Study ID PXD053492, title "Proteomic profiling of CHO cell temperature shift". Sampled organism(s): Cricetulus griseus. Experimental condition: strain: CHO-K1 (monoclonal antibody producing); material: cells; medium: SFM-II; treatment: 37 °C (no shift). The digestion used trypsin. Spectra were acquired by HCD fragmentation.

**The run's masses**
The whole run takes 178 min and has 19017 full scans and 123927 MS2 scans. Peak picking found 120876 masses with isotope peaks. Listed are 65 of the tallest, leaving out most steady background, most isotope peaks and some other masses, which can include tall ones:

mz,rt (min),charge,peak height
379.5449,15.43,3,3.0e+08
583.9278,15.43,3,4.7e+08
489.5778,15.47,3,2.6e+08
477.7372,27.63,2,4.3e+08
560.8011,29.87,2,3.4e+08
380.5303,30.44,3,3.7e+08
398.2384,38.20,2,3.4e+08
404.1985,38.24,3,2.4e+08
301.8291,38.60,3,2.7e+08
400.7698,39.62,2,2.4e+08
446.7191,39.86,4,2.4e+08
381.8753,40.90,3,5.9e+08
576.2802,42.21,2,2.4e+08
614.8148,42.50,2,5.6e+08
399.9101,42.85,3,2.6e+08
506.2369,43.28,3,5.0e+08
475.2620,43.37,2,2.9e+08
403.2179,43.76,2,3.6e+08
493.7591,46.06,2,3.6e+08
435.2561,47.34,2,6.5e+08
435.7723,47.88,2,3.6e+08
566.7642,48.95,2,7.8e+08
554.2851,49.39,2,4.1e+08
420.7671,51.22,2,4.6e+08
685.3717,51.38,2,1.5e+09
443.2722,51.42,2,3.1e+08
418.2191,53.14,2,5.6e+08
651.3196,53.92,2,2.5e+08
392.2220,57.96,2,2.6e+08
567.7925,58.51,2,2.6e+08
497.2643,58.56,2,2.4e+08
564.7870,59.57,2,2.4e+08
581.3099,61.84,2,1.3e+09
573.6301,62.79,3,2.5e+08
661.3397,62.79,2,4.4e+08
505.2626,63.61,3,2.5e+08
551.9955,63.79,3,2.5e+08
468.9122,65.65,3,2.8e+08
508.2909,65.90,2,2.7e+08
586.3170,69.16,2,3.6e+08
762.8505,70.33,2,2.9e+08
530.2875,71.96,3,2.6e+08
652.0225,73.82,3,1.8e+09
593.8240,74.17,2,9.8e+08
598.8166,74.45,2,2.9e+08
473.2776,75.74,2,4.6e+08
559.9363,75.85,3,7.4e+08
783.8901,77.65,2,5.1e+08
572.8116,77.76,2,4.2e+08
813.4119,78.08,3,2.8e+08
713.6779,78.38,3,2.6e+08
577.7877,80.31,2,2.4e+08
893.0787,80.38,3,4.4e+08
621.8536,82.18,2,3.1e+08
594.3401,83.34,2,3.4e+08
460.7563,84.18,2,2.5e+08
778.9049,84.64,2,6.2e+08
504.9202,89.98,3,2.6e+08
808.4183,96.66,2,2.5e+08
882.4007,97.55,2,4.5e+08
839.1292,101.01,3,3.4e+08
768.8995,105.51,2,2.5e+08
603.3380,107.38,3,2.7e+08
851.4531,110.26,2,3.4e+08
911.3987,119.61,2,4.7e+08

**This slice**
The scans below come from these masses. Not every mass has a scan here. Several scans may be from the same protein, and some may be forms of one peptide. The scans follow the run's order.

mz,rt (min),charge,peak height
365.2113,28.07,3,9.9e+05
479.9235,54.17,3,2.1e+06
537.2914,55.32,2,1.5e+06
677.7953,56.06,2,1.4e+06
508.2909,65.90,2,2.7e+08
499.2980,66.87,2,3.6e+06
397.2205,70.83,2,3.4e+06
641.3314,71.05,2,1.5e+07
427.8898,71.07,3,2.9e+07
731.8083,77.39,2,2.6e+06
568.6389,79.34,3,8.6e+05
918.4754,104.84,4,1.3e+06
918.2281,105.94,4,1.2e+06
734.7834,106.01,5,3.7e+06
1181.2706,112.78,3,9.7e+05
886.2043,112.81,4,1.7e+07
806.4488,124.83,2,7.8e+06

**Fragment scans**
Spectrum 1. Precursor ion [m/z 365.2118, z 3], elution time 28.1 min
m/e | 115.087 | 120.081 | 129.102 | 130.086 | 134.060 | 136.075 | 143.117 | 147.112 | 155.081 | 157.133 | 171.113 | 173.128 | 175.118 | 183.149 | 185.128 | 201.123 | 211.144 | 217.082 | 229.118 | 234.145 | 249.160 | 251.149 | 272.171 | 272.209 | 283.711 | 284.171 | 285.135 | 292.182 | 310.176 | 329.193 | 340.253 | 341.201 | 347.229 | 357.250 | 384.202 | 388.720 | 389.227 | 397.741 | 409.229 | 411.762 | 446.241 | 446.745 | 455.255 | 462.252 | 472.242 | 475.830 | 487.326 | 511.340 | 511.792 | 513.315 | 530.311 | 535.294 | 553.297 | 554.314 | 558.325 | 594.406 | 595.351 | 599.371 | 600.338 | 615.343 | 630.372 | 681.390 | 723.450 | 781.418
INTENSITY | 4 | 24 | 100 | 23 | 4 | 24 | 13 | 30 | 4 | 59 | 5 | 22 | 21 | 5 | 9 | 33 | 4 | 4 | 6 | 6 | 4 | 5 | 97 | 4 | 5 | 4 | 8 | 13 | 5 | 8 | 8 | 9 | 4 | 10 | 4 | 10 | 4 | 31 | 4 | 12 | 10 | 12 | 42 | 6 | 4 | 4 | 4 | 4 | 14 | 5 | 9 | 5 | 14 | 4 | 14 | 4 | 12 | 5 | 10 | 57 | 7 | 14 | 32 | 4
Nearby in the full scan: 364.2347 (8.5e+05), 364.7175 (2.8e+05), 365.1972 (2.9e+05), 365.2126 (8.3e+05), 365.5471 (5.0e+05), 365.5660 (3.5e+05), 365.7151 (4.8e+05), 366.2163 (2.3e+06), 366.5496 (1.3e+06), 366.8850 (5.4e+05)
Fragment matches:
147.112 → y1 +K
310.176 → y2 +Y
553.297 → y4 +DK
681.390 → y5 +K
341.201 → y5^2
397.741 → y6^2 +L
455.255 → y7^2 +D
511.792 → y8^2 +I
185.128 → b2 +AI
129.102 → y1-H2O
130.086 → y1-NH3
389.227 → y6-NH3^2
446.745 → y7-NH3^2
157.133 → a2
472.242 → internal DLKD
136.075 → imm Y
Sequence: AIDLKDKYK
Confidence in the match: 99%
Not ruled out: n/a

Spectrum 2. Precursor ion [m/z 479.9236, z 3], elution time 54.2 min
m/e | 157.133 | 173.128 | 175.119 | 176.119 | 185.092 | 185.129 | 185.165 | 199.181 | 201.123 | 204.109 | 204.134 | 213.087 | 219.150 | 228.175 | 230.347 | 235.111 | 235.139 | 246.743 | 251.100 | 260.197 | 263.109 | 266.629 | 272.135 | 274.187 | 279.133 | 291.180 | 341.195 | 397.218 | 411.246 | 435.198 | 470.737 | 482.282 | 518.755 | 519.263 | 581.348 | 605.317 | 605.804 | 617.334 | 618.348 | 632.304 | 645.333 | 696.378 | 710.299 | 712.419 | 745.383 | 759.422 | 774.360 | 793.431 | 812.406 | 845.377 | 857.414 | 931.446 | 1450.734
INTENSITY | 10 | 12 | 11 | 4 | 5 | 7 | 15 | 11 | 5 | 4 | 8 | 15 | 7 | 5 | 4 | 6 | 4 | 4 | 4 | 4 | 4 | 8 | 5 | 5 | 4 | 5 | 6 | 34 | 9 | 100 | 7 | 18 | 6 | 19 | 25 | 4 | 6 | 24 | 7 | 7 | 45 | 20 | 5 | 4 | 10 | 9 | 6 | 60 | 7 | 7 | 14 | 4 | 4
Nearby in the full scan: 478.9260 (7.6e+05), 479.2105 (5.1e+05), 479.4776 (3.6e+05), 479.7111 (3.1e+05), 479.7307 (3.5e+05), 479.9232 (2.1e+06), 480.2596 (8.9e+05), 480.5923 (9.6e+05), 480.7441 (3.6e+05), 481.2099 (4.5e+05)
Fragment matches:
175.119 → y1 +R
274.187 → y2 +V
411.246 → y3 +H
482.282 → y4 +A
581.348 → y5 +V
291.180 → y5^2
696.378 → y6 +D
793.431 → y7 +P
397.218 → y7^2
272.135 → b2 +RD
435.198 → b3 +Y
266.629 → b4^2 +P
645.333 → b5 +L
857.414 → b7 +PD
185.092 → internal PD-CO
213.087 → internal PD
Sequence: RDYPLPDVAHVR
Confidence in the match: 99%
Not ruled out: n/a

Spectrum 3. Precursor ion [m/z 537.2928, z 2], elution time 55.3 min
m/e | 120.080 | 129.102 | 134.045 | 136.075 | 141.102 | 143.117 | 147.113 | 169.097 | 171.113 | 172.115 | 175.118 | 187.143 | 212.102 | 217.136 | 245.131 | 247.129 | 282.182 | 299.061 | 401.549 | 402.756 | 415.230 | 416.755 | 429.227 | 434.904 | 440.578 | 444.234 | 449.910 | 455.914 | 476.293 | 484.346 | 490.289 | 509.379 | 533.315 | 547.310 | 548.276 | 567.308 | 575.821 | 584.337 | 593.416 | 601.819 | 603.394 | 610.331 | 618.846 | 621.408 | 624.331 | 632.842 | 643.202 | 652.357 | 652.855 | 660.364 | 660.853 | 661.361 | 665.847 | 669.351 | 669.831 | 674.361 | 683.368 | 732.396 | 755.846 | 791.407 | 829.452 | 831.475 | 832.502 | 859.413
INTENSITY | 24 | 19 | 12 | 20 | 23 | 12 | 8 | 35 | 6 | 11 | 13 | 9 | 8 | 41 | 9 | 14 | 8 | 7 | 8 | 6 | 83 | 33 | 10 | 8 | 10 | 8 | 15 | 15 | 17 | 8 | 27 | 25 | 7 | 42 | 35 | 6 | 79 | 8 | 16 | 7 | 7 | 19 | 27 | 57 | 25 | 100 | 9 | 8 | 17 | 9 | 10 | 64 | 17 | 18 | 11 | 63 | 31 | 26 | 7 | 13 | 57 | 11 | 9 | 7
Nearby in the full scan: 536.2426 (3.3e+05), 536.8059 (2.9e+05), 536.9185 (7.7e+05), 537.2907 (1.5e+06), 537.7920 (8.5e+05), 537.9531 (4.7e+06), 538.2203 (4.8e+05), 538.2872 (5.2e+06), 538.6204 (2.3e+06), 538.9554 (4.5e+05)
Fragment matches:
175.118 → y1 +R
548.276 → y5
661.361 → y6 +L
732.396 → y7 +A
829.452 → y8 +P
415.230 → y8^2
245.131 → b2 +ML
217.136 → a2
282.182 → internal LPA
Sequence: MLPALGSQTR
Confidence in the match: 99%
Not ruled out: n/a

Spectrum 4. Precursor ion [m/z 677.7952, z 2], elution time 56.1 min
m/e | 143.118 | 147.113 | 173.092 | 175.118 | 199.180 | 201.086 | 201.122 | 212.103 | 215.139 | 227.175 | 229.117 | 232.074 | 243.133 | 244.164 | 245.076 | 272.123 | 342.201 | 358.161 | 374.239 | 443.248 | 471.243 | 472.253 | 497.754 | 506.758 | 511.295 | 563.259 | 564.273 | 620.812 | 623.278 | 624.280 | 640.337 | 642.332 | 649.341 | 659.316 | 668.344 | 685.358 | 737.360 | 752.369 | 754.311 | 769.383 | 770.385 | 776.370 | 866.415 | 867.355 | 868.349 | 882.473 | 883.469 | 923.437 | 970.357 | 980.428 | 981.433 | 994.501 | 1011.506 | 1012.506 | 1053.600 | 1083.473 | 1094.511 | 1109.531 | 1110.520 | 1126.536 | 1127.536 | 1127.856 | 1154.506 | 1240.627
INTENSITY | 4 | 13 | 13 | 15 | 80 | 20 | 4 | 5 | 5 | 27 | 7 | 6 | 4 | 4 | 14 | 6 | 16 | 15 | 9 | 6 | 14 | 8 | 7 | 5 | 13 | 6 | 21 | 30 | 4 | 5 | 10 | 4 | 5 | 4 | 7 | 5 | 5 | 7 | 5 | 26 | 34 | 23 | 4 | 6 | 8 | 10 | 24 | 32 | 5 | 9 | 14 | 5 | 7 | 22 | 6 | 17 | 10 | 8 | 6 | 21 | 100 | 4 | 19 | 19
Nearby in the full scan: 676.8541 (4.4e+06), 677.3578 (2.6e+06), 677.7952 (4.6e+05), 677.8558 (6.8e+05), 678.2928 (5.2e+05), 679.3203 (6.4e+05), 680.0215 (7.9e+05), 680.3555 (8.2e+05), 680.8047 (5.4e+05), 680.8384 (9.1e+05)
Fragment matches:
175.118 → y1 +R
563.259 → y4 +C(cam)VE
776.370 → y6 +VN
923.437 → y7 +F
1083.473 → y8 +C(cam)
1154.506 → y9 +A
201.086 → b2 +AE
272.123 → b3 +A
173.092 → a2
Sequence: AEAC(cam)FVNC(cam)VER
Confidence in the match: 99%
Not ruled out: n/a
Another precursor seems to contribute: ILDEIEEHNIK/2 at m/z 676.85, with y1 147.113, b2 227.175, b3 342.201, y3 374.239, b4 471.243, y4 511.295, y5 640.337, y6 769.383, y8 1011.506, y9 1126.536

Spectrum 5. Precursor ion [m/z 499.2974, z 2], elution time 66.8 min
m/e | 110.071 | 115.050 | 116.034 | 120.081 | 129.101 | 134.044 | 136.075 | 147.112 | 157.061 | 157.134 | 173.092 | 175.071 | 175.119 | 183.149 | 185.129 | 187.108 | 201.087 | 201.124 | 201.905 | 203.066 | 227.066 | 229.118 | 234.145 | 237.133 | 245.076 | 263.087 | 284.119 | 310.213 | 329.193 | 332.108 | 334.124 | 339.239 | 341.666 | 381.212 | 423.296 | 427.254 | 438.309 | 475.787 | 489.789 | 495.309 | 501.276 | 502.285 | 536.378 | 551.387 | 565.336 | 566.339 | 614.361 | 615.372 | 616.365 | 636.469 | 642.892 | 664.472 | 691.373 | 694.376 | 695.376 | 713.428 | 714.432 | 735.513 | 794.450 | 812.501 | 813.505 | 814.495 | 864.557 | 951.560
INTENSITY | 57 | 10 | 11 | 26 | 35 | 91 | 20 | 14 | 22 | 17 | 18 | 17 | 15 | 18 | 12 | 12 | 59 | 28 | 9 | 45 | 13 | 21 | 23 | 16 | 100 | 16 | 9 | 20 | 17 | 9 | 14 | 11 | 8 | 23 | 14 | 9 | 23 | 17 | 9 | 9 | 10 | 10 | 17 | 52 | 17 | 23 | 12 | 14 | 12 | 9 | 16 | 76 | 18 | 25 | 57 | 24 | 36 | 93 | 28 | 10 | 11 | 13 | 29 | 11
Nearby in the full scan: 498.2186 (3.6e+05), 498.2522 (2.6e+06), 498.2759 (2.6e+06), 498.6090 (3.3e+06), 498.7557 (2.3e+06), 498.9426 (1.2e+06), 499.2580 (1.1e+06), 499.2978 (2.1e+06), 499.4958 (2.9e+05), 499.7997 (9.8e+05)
Fragment matches:
134.044 → y1 +D
263.087 → y2 +E
334.124 → y3 +A
339.239 → b3 +KPL
438.309 → b4 +V
551.387 → b5 +I
664.472 → b6 +I
735.513 → b7 +A
864.557 → b8 +E
116.034 → y1-H2O
245.076 → y2-H2O
310.213 → internal PLV
423.296 → internal PLVI
427.254 → internal IIAE
536.378 → internal PLVII
Sequence: KPLVIIAED
Confidence in the match: 99%
Not ruled out: n/a

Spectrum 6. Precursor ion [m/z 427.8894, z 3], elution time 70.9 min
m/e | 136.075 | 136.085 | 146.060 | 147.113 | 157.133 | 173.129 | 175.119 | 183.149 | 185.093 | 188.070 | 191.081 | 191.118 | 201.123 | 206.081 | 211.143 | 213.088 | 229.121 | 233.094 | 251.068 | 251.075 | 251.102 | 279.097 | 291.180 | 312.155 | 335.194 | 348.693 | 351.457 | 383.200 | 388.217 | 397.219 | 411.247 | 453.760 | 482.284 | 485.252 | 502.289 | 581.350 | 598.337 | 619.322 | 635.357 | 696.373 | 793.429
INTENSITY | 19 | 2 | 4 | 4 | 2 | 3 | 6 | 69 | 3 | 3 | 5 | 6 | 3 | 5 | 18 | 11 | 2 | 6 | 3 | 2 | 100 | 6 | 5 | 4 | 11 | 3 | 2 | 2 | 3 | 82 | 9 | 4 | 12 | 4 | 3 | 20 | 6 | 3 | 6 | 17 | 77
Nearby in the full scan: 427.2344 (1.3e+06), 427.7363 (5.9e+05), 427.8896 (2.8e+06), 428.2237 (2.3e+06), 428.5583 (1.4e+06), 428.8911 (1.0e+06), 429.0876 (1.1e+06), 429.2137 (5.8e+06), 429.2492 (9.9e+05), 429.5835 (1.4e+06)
Relative to scan 2, this peptide measures about 156.10 Da lighter. The peaks in common include scan 2's y1, y3, y4, y5, y5^2, y6, y7 and y7^2. Shifted by that mass: that scan's b3 to 279.097 (b2 here).
Fragment matches:
175.119 → y1 +R
411.247 → y3 +HV
482.284 → y4 +A
581.350 → y5 +V
291.180 → y5^2
696.373 → y6 +D
348.693 → y6^2
793.429 → y7 +P
397.219 → y7^2
453.760 → y8^2 +L
502.289 → y9^2 +P
335.194 → y9^3
279.097 → b2 +DY
388.217 → y7-H2O^2
251.102 → a2
183.149 → internal PL-CO
185.093 → internal PD-CO
211.143 → internal PL
213.088 → internal PD
312.155 → internal PDV
619.322 → internal PDVAHV
136.075 → imm Y
Sequence: DYPLPDVAHVR
Confidence in the match: 99%
Not ruled out: n/a

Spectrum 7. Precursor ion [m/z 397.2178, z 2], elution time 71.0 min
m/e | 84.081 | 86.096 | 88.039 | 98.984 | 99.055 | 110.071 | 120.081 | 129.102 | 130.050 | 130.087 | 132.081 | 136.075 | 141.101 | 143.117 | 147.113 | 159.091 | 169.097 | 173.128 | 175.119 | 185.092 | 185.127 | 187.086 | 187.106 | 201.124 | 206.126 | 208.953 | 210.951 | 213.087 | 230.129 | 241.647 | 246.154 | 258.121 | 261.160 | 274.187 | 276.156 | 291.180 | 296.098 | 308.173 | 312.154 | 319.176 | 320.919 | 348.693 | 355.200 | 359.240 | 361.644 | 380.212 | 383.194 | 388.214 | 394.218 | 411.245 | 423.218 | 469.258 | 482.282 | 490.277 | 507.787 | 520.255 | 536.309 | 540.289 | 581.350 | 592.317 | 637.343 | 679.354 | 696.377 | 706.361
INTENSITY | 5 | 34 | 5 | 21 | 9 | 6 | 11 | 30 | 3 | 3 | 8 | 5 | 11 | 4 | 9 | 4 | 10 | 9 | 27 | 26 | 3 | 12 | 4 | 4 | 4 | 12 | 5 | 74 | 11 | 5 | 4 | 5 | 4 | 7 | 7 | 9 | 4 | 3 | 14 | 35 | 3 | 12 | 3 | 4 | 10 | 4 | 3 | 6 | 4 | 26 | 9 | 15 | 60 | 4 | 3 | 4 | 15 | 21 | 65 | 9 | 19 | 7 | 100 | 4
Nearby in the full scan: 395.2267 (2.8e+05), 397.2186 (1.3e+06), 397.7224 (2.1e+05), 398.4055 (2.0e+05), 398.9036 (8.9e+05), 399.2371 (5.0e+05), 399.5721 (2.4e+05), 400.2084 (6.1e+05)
Relative to scan 6, this peptide measures about 488.23 Da lighter. The peaks in common include that scan's y1, y3, y4, y5, y5^2, y6 and y6^2.
Fragment matches:
175.119 → y1 +R
274.187 → y2 +V
411.245 → y3 +H
482.282 → y4 +A
241.647 → y4^2
581.350 → y5 +V
291.180 → y5^2
696.377 → y6 +D
348.693 → y6^2
213.087 → b2 +PD
312.154 → b3 +V
383.194 → b4 +A
520.255 → b5 +H
394.218 → y3-NH3
679.354 → y6-NH3
185.092 → a2
355.200 → a4
388.214 → p-H2O^2
308.173 → internal VAH
88.039 → imm D
110.071 → imm H
Sequence: PDVAHVR
Confidence in the match: 99%
Not ruled out: n/a

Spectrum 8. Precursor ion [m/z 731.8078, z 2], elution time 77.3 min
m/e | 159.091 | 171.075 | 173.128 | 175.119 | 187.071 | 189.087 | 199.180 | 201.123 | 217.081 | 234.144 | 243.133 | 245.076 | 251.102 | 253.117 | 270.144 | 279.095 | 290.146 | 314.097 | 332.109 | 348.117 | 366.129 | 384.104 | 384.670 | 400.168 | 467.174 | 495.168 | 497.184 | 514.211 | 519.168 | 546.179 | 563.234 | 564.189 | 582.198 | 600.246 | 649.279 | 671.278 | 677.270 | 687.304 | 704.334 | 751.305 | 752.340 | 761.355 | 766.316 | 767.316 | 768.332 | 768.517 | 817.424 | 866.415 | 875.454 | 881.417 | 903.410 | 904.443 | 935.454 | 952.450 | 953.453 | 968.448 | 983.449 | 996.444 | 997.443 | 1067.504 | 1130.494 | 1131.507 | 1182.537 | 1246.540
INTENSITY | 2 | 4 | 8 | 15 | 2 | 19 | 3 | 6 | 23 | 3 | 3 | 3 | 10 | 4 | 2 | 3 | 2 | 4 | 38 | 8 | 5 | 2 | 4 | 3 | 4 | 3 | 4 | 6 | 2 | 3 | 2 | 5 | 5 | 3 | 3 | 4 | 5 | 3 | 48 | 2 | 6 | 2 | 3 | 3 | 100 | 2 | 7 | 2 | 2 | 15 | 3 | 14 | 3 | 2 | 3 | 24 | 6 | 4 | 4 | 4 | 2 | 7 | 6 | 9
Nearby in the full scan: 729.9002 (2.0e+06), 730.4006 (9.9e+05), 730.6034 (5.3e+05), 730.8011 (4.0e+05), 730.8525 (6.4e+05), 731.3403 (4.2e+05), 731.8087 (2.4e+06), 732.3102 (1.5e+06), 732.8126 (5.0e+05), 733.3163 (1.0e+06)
Fragment matches:
175.119 → y1 +R
290.146 → y2 +D
600.246 → y4 +YM(ox)
671.278 → y5 +A
768.332 → y6 +P
384.670 → y6^2
881.417 → y7 +L
968.448 → y8 +S
1131.507 → y9 +Y
1246.540 → y10 +D
217.081 → b2 +SE
332.109 → b3 +D
495.168 → b4 +Y
582.198 → b5 +S
704.334 → y6-CH4SO
751.305 → y6-NH3
817.424 → y7-CH4SO
1182.537 → y10-CH4SO
314.097 → b3-H2O
564.189 → b5-H2O
677.270 → b6-H2O
189.087 → a2
467.174 → a4
173.128 → internal SL-CO
201.123 → internal SL
245.076 → internal ED
251.102 → internal YS
279.095 → internal DY
348.117 → internal DYS-H2O
366.129 → internal DYS
Sequence: SEDYSLPAYM(ox)DR
Confidence in the match: 99%
Not ruled out: n/a

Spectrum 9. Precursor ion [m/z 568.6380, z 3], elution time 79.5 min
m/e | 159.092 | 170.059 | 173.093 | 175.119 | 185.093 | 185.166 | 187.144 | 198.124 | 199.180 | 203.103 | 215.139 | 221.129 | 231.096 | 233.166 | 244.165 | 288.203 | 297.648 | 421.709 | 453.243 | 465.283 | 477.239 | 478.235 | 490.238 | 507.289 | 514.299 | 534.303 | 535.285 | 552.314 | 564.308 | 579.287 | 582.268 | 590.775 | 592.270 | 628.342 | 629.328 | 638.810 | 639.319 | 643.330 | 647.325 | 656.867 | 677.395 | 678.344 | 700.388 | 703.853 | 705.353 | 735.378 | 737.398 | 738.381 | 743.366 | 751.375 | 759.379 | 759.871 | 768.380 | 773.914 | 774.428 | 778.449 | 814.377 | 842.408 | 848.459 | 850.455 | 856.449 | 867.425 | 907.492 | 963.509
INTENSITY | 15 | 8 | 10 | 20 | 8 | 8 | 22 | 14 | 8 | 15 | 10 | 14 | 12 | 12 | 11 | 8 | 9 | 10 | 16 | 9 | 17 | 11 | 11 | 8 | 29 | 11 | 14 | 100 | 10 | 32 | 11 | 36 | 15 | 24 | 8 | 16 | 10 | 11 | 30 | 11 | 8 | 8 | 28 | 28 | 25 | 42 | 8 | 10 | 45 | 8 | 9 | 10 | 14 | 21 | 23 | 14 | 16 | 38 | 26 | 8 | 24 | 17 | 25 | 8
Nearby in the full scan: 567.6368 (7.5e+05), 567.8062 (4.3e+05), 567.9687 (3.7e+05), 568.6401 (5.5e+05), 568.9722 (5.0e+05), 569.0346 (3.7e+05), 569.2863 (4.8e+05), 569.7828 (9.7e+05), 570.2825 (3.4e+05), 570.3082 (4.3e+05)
Fragment matches:
175.119 → y1 +R
288.203 → y2 +L
514.299 → y4 +PE
628.342 → y5 +N
743.366 → y6 +D
856.449 → y7 +L
579.287 → b5
735.378 → b7 +VG
848.459 → b8 +L
Sequence: HQLAEVGLLDNPELR
Confidence in the match: 99%
Not ruled out: n/a

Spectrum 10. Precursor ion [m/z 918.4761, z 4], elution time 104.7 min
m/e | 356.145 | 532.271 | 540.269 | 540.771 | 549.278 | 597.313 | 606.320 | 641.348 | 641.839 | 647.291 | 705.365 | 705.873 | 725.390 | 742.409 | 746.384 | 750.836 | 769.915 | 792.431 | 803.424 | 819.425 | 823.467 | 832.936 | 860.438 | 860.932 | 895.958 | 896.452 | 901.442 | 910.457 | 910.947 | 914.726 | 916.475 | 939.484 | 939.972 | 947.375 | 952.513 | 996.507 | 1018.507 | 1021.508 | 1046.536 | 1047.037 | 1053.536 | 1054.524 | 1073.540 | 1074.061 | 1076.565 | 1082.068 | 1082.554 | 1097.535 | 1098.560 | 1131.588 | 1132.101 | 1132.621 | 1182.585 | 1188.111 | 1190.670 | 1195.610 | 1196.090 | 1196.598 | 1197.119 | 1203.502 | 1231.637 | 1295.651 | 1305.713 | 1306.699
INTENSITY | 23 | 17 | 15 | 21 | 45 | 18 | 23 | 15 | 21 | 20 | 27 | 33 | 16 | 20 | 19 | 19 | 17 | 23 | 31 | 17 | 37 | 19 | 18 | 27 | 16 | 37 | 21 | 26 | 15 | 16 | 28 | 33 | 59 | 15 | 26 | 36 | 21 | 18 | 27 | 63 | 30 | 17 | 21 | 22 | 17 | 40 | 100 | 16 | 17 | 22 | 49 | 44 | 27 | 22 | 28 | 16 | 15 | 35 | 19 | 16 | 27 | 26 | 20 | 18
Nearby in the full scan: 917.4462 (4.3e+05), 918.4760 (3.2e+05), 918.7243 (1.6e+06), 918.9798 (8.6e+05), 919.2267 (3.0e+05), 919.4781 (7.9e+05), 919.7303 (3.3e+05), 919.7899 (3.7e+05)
Fragment matches:
792.431 → y7
1076.565 → y10 +GNI
860.438 → y16^2
895.958 → y17^2 +A
939.484 → y18^2 +S
1046.536 → y20^2 +TI
1082.068 → y21^2 +A
1131.588 → y22^2 +V
1195.610 → y23^2 +Q
742.409 → b7
1097.535 → b10 +PEE
549.278 → b10^2
641.348 → b12^2 +IA
705.365 → b13^2 +Q
1073.540 → y21-NH3^2
725.390 → b7-NH3
540.269 → b10-H2O^2
540.771 → b10-NH3^2
597.313 → b11-NH3^2
746.384 → b14-NH3^2
1053.536 → b21-H2O^2
356.145 → internal PEE
705.873 → b13^2 13C
860.932 → y16^2 13C
1047.037 → y20^2 13C
Sequence: QSKPVTTPEEIAQVATISAN(deam)GDKDIGNIISDAMKK
Confidence in the match: 75%
Not ruled out: QSKPVTTPEEIAQVATISANGDKDIGN(deam)IISDAMKK 10%

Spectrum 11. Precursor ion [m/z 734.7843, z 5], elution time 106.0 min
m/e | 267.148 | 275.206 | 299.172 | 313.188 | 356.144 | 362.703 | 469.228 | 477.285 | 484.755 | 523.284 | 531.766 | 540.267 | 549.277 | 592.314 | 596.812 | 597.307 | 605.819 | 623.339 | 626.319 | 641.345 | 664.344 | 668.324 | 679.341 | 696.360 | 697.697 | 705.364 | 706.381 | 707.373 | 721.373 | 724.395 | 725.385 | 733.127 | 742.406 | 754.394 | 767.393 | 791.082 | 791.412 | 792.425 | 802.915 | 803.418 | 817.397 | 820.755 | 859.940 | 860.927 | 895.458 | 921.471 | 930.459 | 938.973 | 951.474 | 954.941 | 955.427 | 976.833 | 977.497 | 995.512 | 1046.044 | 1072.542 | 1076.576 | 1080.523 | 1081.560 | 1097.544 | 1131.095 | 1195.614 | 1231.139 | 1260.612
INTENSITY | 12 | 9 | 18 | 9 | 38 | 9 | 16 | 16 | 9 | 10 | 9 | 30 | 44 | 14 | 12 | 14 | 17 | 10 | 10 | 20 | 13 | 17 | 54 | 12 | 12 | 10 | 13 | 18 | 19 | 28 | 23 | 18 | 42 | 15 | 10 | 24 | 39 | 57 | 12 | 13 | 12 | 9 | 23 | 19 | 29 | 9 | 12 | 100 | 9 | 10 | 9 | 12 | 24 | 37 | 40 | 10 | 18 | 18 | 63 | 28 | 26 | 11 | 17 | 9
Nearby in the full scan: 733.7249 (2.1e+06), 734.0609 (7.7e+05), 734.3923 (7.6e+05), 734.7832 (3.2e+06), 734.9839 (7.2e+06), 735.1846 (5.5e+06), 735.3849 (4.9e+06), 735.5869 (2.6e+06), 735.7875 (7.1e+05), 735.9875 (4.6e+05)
Fragment matches:
275.206 → y2 +KK
477.285 → y4 +AM
592.314 → y5 +D
679.341 → y6 +S
792.425 → y7 +I
1076.576 → y10 +GNI
802.915 → y15^2
859.940 → y16^2 +N
895.458 → y17^2 +A
597.307 → y17^3
938.973 → y18^2 +S
626.319 → y18^3
995.512 → y19^2 +I
1046.044 → y20^2 +T
697.697 → y20^3
1081.560 → y21^2 +A
721.373 → y21^3
1131.095 → y22^2 +V
754.394 → y22^3
820.755 → y24^3 +AQ
976.833 → y28^3
742.406 → b7
484.755 → b9^2 +PE
1097.544 → b10 +E
549.277 → b10^2
605.819 → b11^2 +I
641.345 → b12^2 +A
705.364 → b13^2 +Q
930.459 → y18-NH3^2
1072.542 → y21-H2O^2
523.284 → b5-NH3
724.395 → b7-H2O
725.385 → b7-NH3
362.703 → b7-H2O^2
951.474 → b9-NH3
1080.523 → b10-NH3
540.267 → b10-H2O^2
596.812 → b11-H2O^2
696.360 → b13-H2O^2
299.172 → internal AQV
313.188 → internal SKP
356.144 → internal PEE
469.228 → internal PEEI
668.324 → internal PEEIAQ
803.418 → y15^2 13C
Sequence: QSKPVTTPEEIAQVATISANGDKDIGNIISDAMKK
Confidence in the match: 99%
Not ruled out: n/a

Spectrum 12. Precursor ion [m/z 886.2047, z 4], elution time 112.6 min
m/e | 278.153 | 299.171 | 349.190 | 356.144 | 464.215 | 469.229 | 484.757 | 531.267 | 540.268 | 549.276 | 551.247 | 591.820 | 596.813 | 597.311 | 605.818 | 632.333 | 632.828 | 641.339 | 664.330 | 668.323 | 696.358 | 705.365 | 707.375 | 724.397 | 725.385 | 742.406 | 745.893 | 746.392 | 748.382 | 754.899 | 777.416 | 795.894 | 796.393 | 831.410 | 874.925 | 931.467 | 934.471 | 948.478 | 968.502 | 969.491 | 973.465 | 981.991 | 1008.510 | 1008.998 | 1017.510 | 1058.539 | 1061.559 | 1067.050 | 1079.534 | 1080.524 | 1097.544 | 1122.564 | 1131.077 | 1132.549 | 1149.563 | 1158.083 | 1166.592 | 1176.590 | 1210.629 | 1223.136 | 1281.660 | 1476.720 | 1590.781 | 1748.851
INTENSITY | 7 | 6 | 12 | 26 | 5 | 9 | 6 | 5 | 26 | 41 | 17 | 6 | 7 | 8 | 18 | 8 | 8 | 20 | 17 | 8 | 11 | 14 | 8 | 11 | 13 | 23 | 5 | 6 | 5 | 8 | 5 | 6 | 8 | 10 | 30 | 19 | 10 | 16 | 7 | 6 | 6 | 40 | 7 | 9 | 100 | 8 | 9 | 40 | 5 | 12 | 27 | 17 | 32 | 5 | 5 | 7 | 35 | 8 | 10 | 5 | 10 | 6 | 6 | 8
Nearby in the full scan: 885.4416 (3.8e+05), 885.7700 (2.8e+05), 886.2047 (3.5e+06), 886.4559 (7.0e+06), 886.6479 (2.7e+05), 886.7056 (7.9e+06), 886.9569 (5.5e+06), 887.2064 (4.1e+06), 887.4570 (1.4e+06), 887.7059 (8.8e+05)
Relative to scan 11, this peptide measures about 128.10 Da lighter. The peaks in common include scan 11's b7, b9^2, b10, b10^2, b11^2, b12^2 and b13^2. Shifted by that mass: that scan's y4 to 349.190 (y3 here), y5 to 464.215 (y4 here), y6 to 551.247 (y5 here), y7 to 664.330 (y6 here), y10 to 948.478 (y9 here).
Fragment matches:
278.153 → y2 +MK
349.190 → y3 +A
464.215 → y4 +D
551.247 → y5 +S
664.330 → y6 +I
777.416 → y7 +I
948.478 → y9 +GN
1061.559 → y10 +I
1176.590 → y11 +D
1476.720 → y14 +GDK
1590.781 → y15 +N
795.894 → y15^2
831.410 → y16^2 +A
1748.851 → y17 +S
874.925 → y17^2
931.467 → y18^2 +I
981.991 → y19^2 +T
1017.510 → y20^2 +A
1067.050 → y21^2 +V
1131.077 → y22^2 +Q
1166.592 → y23^2 +A
1223.136 → y24^2 +I
742.406 → b7
968.502 → b9 +PE
484.757 → b9^2
1097.544 → b10 +E
549.276 → b10^2
1210.629 → b11 +I
605.818 → b11^2
1281.660 → b12 +A
641.339 → b12^2
705.365 → b13^2 +Q
754.899 → b14^2 +V
1008.510 → y20-H2O^2
1008.998 → y20-NH3^2
1058.539 → y21-NH3^2
1122.564 → y22-NH3^2
1158.083 → y23-NH3^2
724.397 → b7-H2O
725.385 → b7-NH3
1079.534 → b10-H2O
1080.524 → b10-NH3
540.268 → b10-H2O^2
596.813 → b11-H2O^2
632.333 → b12-H2O^2
632.828 → b12-NH3^2
696.358 → b13-H2O^2
745.893 → b14-H2O^2
746.392 → b14-NH3^2
299.171 → internal AQV
356.144 → internal PEE
469.229 → internal PEEI
668.323 → internal PEEIAQ
597.311 → b11-H2O^2 13C
796.393 → y15^2 13C
Sequence: QSKPVTTPEEIAQVATISANGDKDIGNIISDAMK
Confidence in the match: 99%
Not ruled out: n/a

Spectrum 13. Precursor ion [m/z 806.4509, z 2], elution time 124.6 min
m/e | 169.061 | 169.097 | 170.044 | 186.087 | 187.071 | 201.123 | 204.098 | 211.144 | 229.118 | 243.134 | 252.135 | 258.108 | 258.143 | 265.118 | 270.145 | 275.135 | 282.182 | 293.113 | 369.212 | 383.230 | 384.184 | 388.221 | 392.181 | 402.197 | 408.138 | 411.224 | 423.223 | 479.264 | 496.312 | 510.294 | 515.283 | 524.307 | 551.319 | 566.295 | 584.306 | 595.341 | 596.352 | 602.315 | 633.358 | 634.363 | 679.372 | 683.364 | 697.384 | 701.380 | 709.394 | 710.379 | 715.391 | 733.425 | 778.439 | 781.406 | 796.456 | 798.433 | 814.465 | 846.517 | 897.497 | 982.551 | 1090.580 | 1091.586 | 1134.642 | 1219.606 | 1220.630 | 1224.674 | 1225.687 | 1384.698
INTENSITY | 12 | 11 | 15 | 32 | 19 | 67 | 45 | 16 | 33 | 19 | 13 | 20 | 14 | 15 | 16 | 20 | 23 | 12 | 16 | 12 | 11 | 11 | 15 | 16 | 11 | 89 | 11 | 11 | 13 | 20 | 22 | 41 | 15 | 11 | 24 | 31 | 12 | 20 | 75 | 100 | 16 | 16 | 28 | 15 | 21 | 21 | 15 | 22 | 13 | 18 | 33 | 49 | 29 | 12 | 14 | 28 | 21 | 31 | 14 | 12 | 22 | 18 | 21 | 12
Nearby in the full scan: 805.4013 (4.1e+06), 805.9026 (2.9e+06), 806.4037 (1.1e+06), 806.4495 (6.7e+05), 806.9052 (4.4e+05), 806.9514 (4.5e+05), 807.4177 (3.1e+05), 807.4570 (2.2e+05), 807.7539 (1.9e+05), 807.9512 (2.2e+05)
Fragment matches:
204.098 → y2 +NA
275.135 → y3 +A
388.221 → y4 +I
701.380 → y7 +ALE
798.433 → y8 +P
897.497 → y9 +V
1225.687 → y12 +QSI
201.123 → b2 +IS
515.283 → b5 +SVQ
602.315 → b6 +S
715.391 → b7 +I
814.465 → b8 +V
982.551 → b10 +PA
1224.674 → b12 +LE
186.087 → y2-H2O
187.071 → y2-NH3
258.108 → y3-NH3
683.364 → y7-H2O
781.406 → y8-NH3
270.145 → b3-H2O
369.212 → b4-H2O
584.306 → b6-H2O
697.384 → b7-H2O
796.456 → b8-H2O
282.182 → internal PAL
402.197 → internal SSVQ
411.224 → internal PALE
524.307 → internal PALEI
595.341 → internal PALEIA
Sequence: ISSVQSIVPALEIANA
Confidence in the match: 99%
Not ruled out: n/a

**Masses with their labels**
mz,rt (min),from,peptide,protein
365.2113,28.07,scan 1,AIDLKDKYK,HSPD1
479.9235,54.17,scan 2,RDYPLPDVAHVR,Cytochrome c oxidase subunit 4 (G3GRW1)
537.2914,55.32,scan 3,MLPALGSQTR,Dusp12
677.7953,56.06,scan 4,AEAC(cam)FVNC(cam)VER,Timm8a
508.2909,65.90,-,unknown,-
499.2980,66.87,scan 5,KPLVIIAED,HSPD1
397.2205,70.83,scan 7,PDVAHVR,Cytochrome c oxidase subunit 4 (G3GRW1)
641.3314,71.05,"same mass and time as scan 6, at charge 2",DYPLPDVAHVR,Cytochrome c oxidase subunit 4 (G3GRW1)
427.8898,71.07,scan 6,DYPLPDVAHVR,Cytochrome c oxidase subunit 4 (G3GRW1)
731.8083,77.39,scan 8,SEDYSLPAYM(ox)DR,Cytochrome c oxidase subunit 4 (G3GRW1)
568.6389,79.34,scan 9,HQLAEVGLLDNPELR,Fbxo22
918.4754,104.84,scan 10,QSKPVTTPEEIAQVATISAN(deam)GDKDIGNIISDAMKK (site uncertain),HSPD1
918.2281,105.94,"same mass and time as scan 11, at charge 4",QSKPVTTPEEIAQVATISANGDKDIGNIISDAMKK,HSPD1
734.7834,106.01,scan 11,QSKPVTTPEEIAQVATISANGDKDIGNIISDAMKK,HSPD1
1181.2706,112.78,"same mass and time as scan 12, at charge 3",QSKPVTTPEEIAQVATISANGDKDIGNIISDAMK,HSPD1
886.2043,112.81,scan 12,QSKPVTTPEEIAQVATISANGDKDIGNIISDAMK,HSPD1
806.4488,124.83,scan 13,ISSVQSIVPALEIANA,HSPD1

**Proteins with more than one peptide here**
- Scans 1, 5, 10, 11, 12 and 13: 5 peptides of 60 kDa heat shock protein, mitochondrial (HSPD1, P18687). These scans cover residues 83-91, 158-192, 251-266 and 269-277 of its 573 residues.
- Scans 2, 6, 7 and 8: 4 peptides of Cytochrome c oxidase subunit 4 (LOC100770670, G3GRW1). These scans cover residues 30-53 of its 169 residues.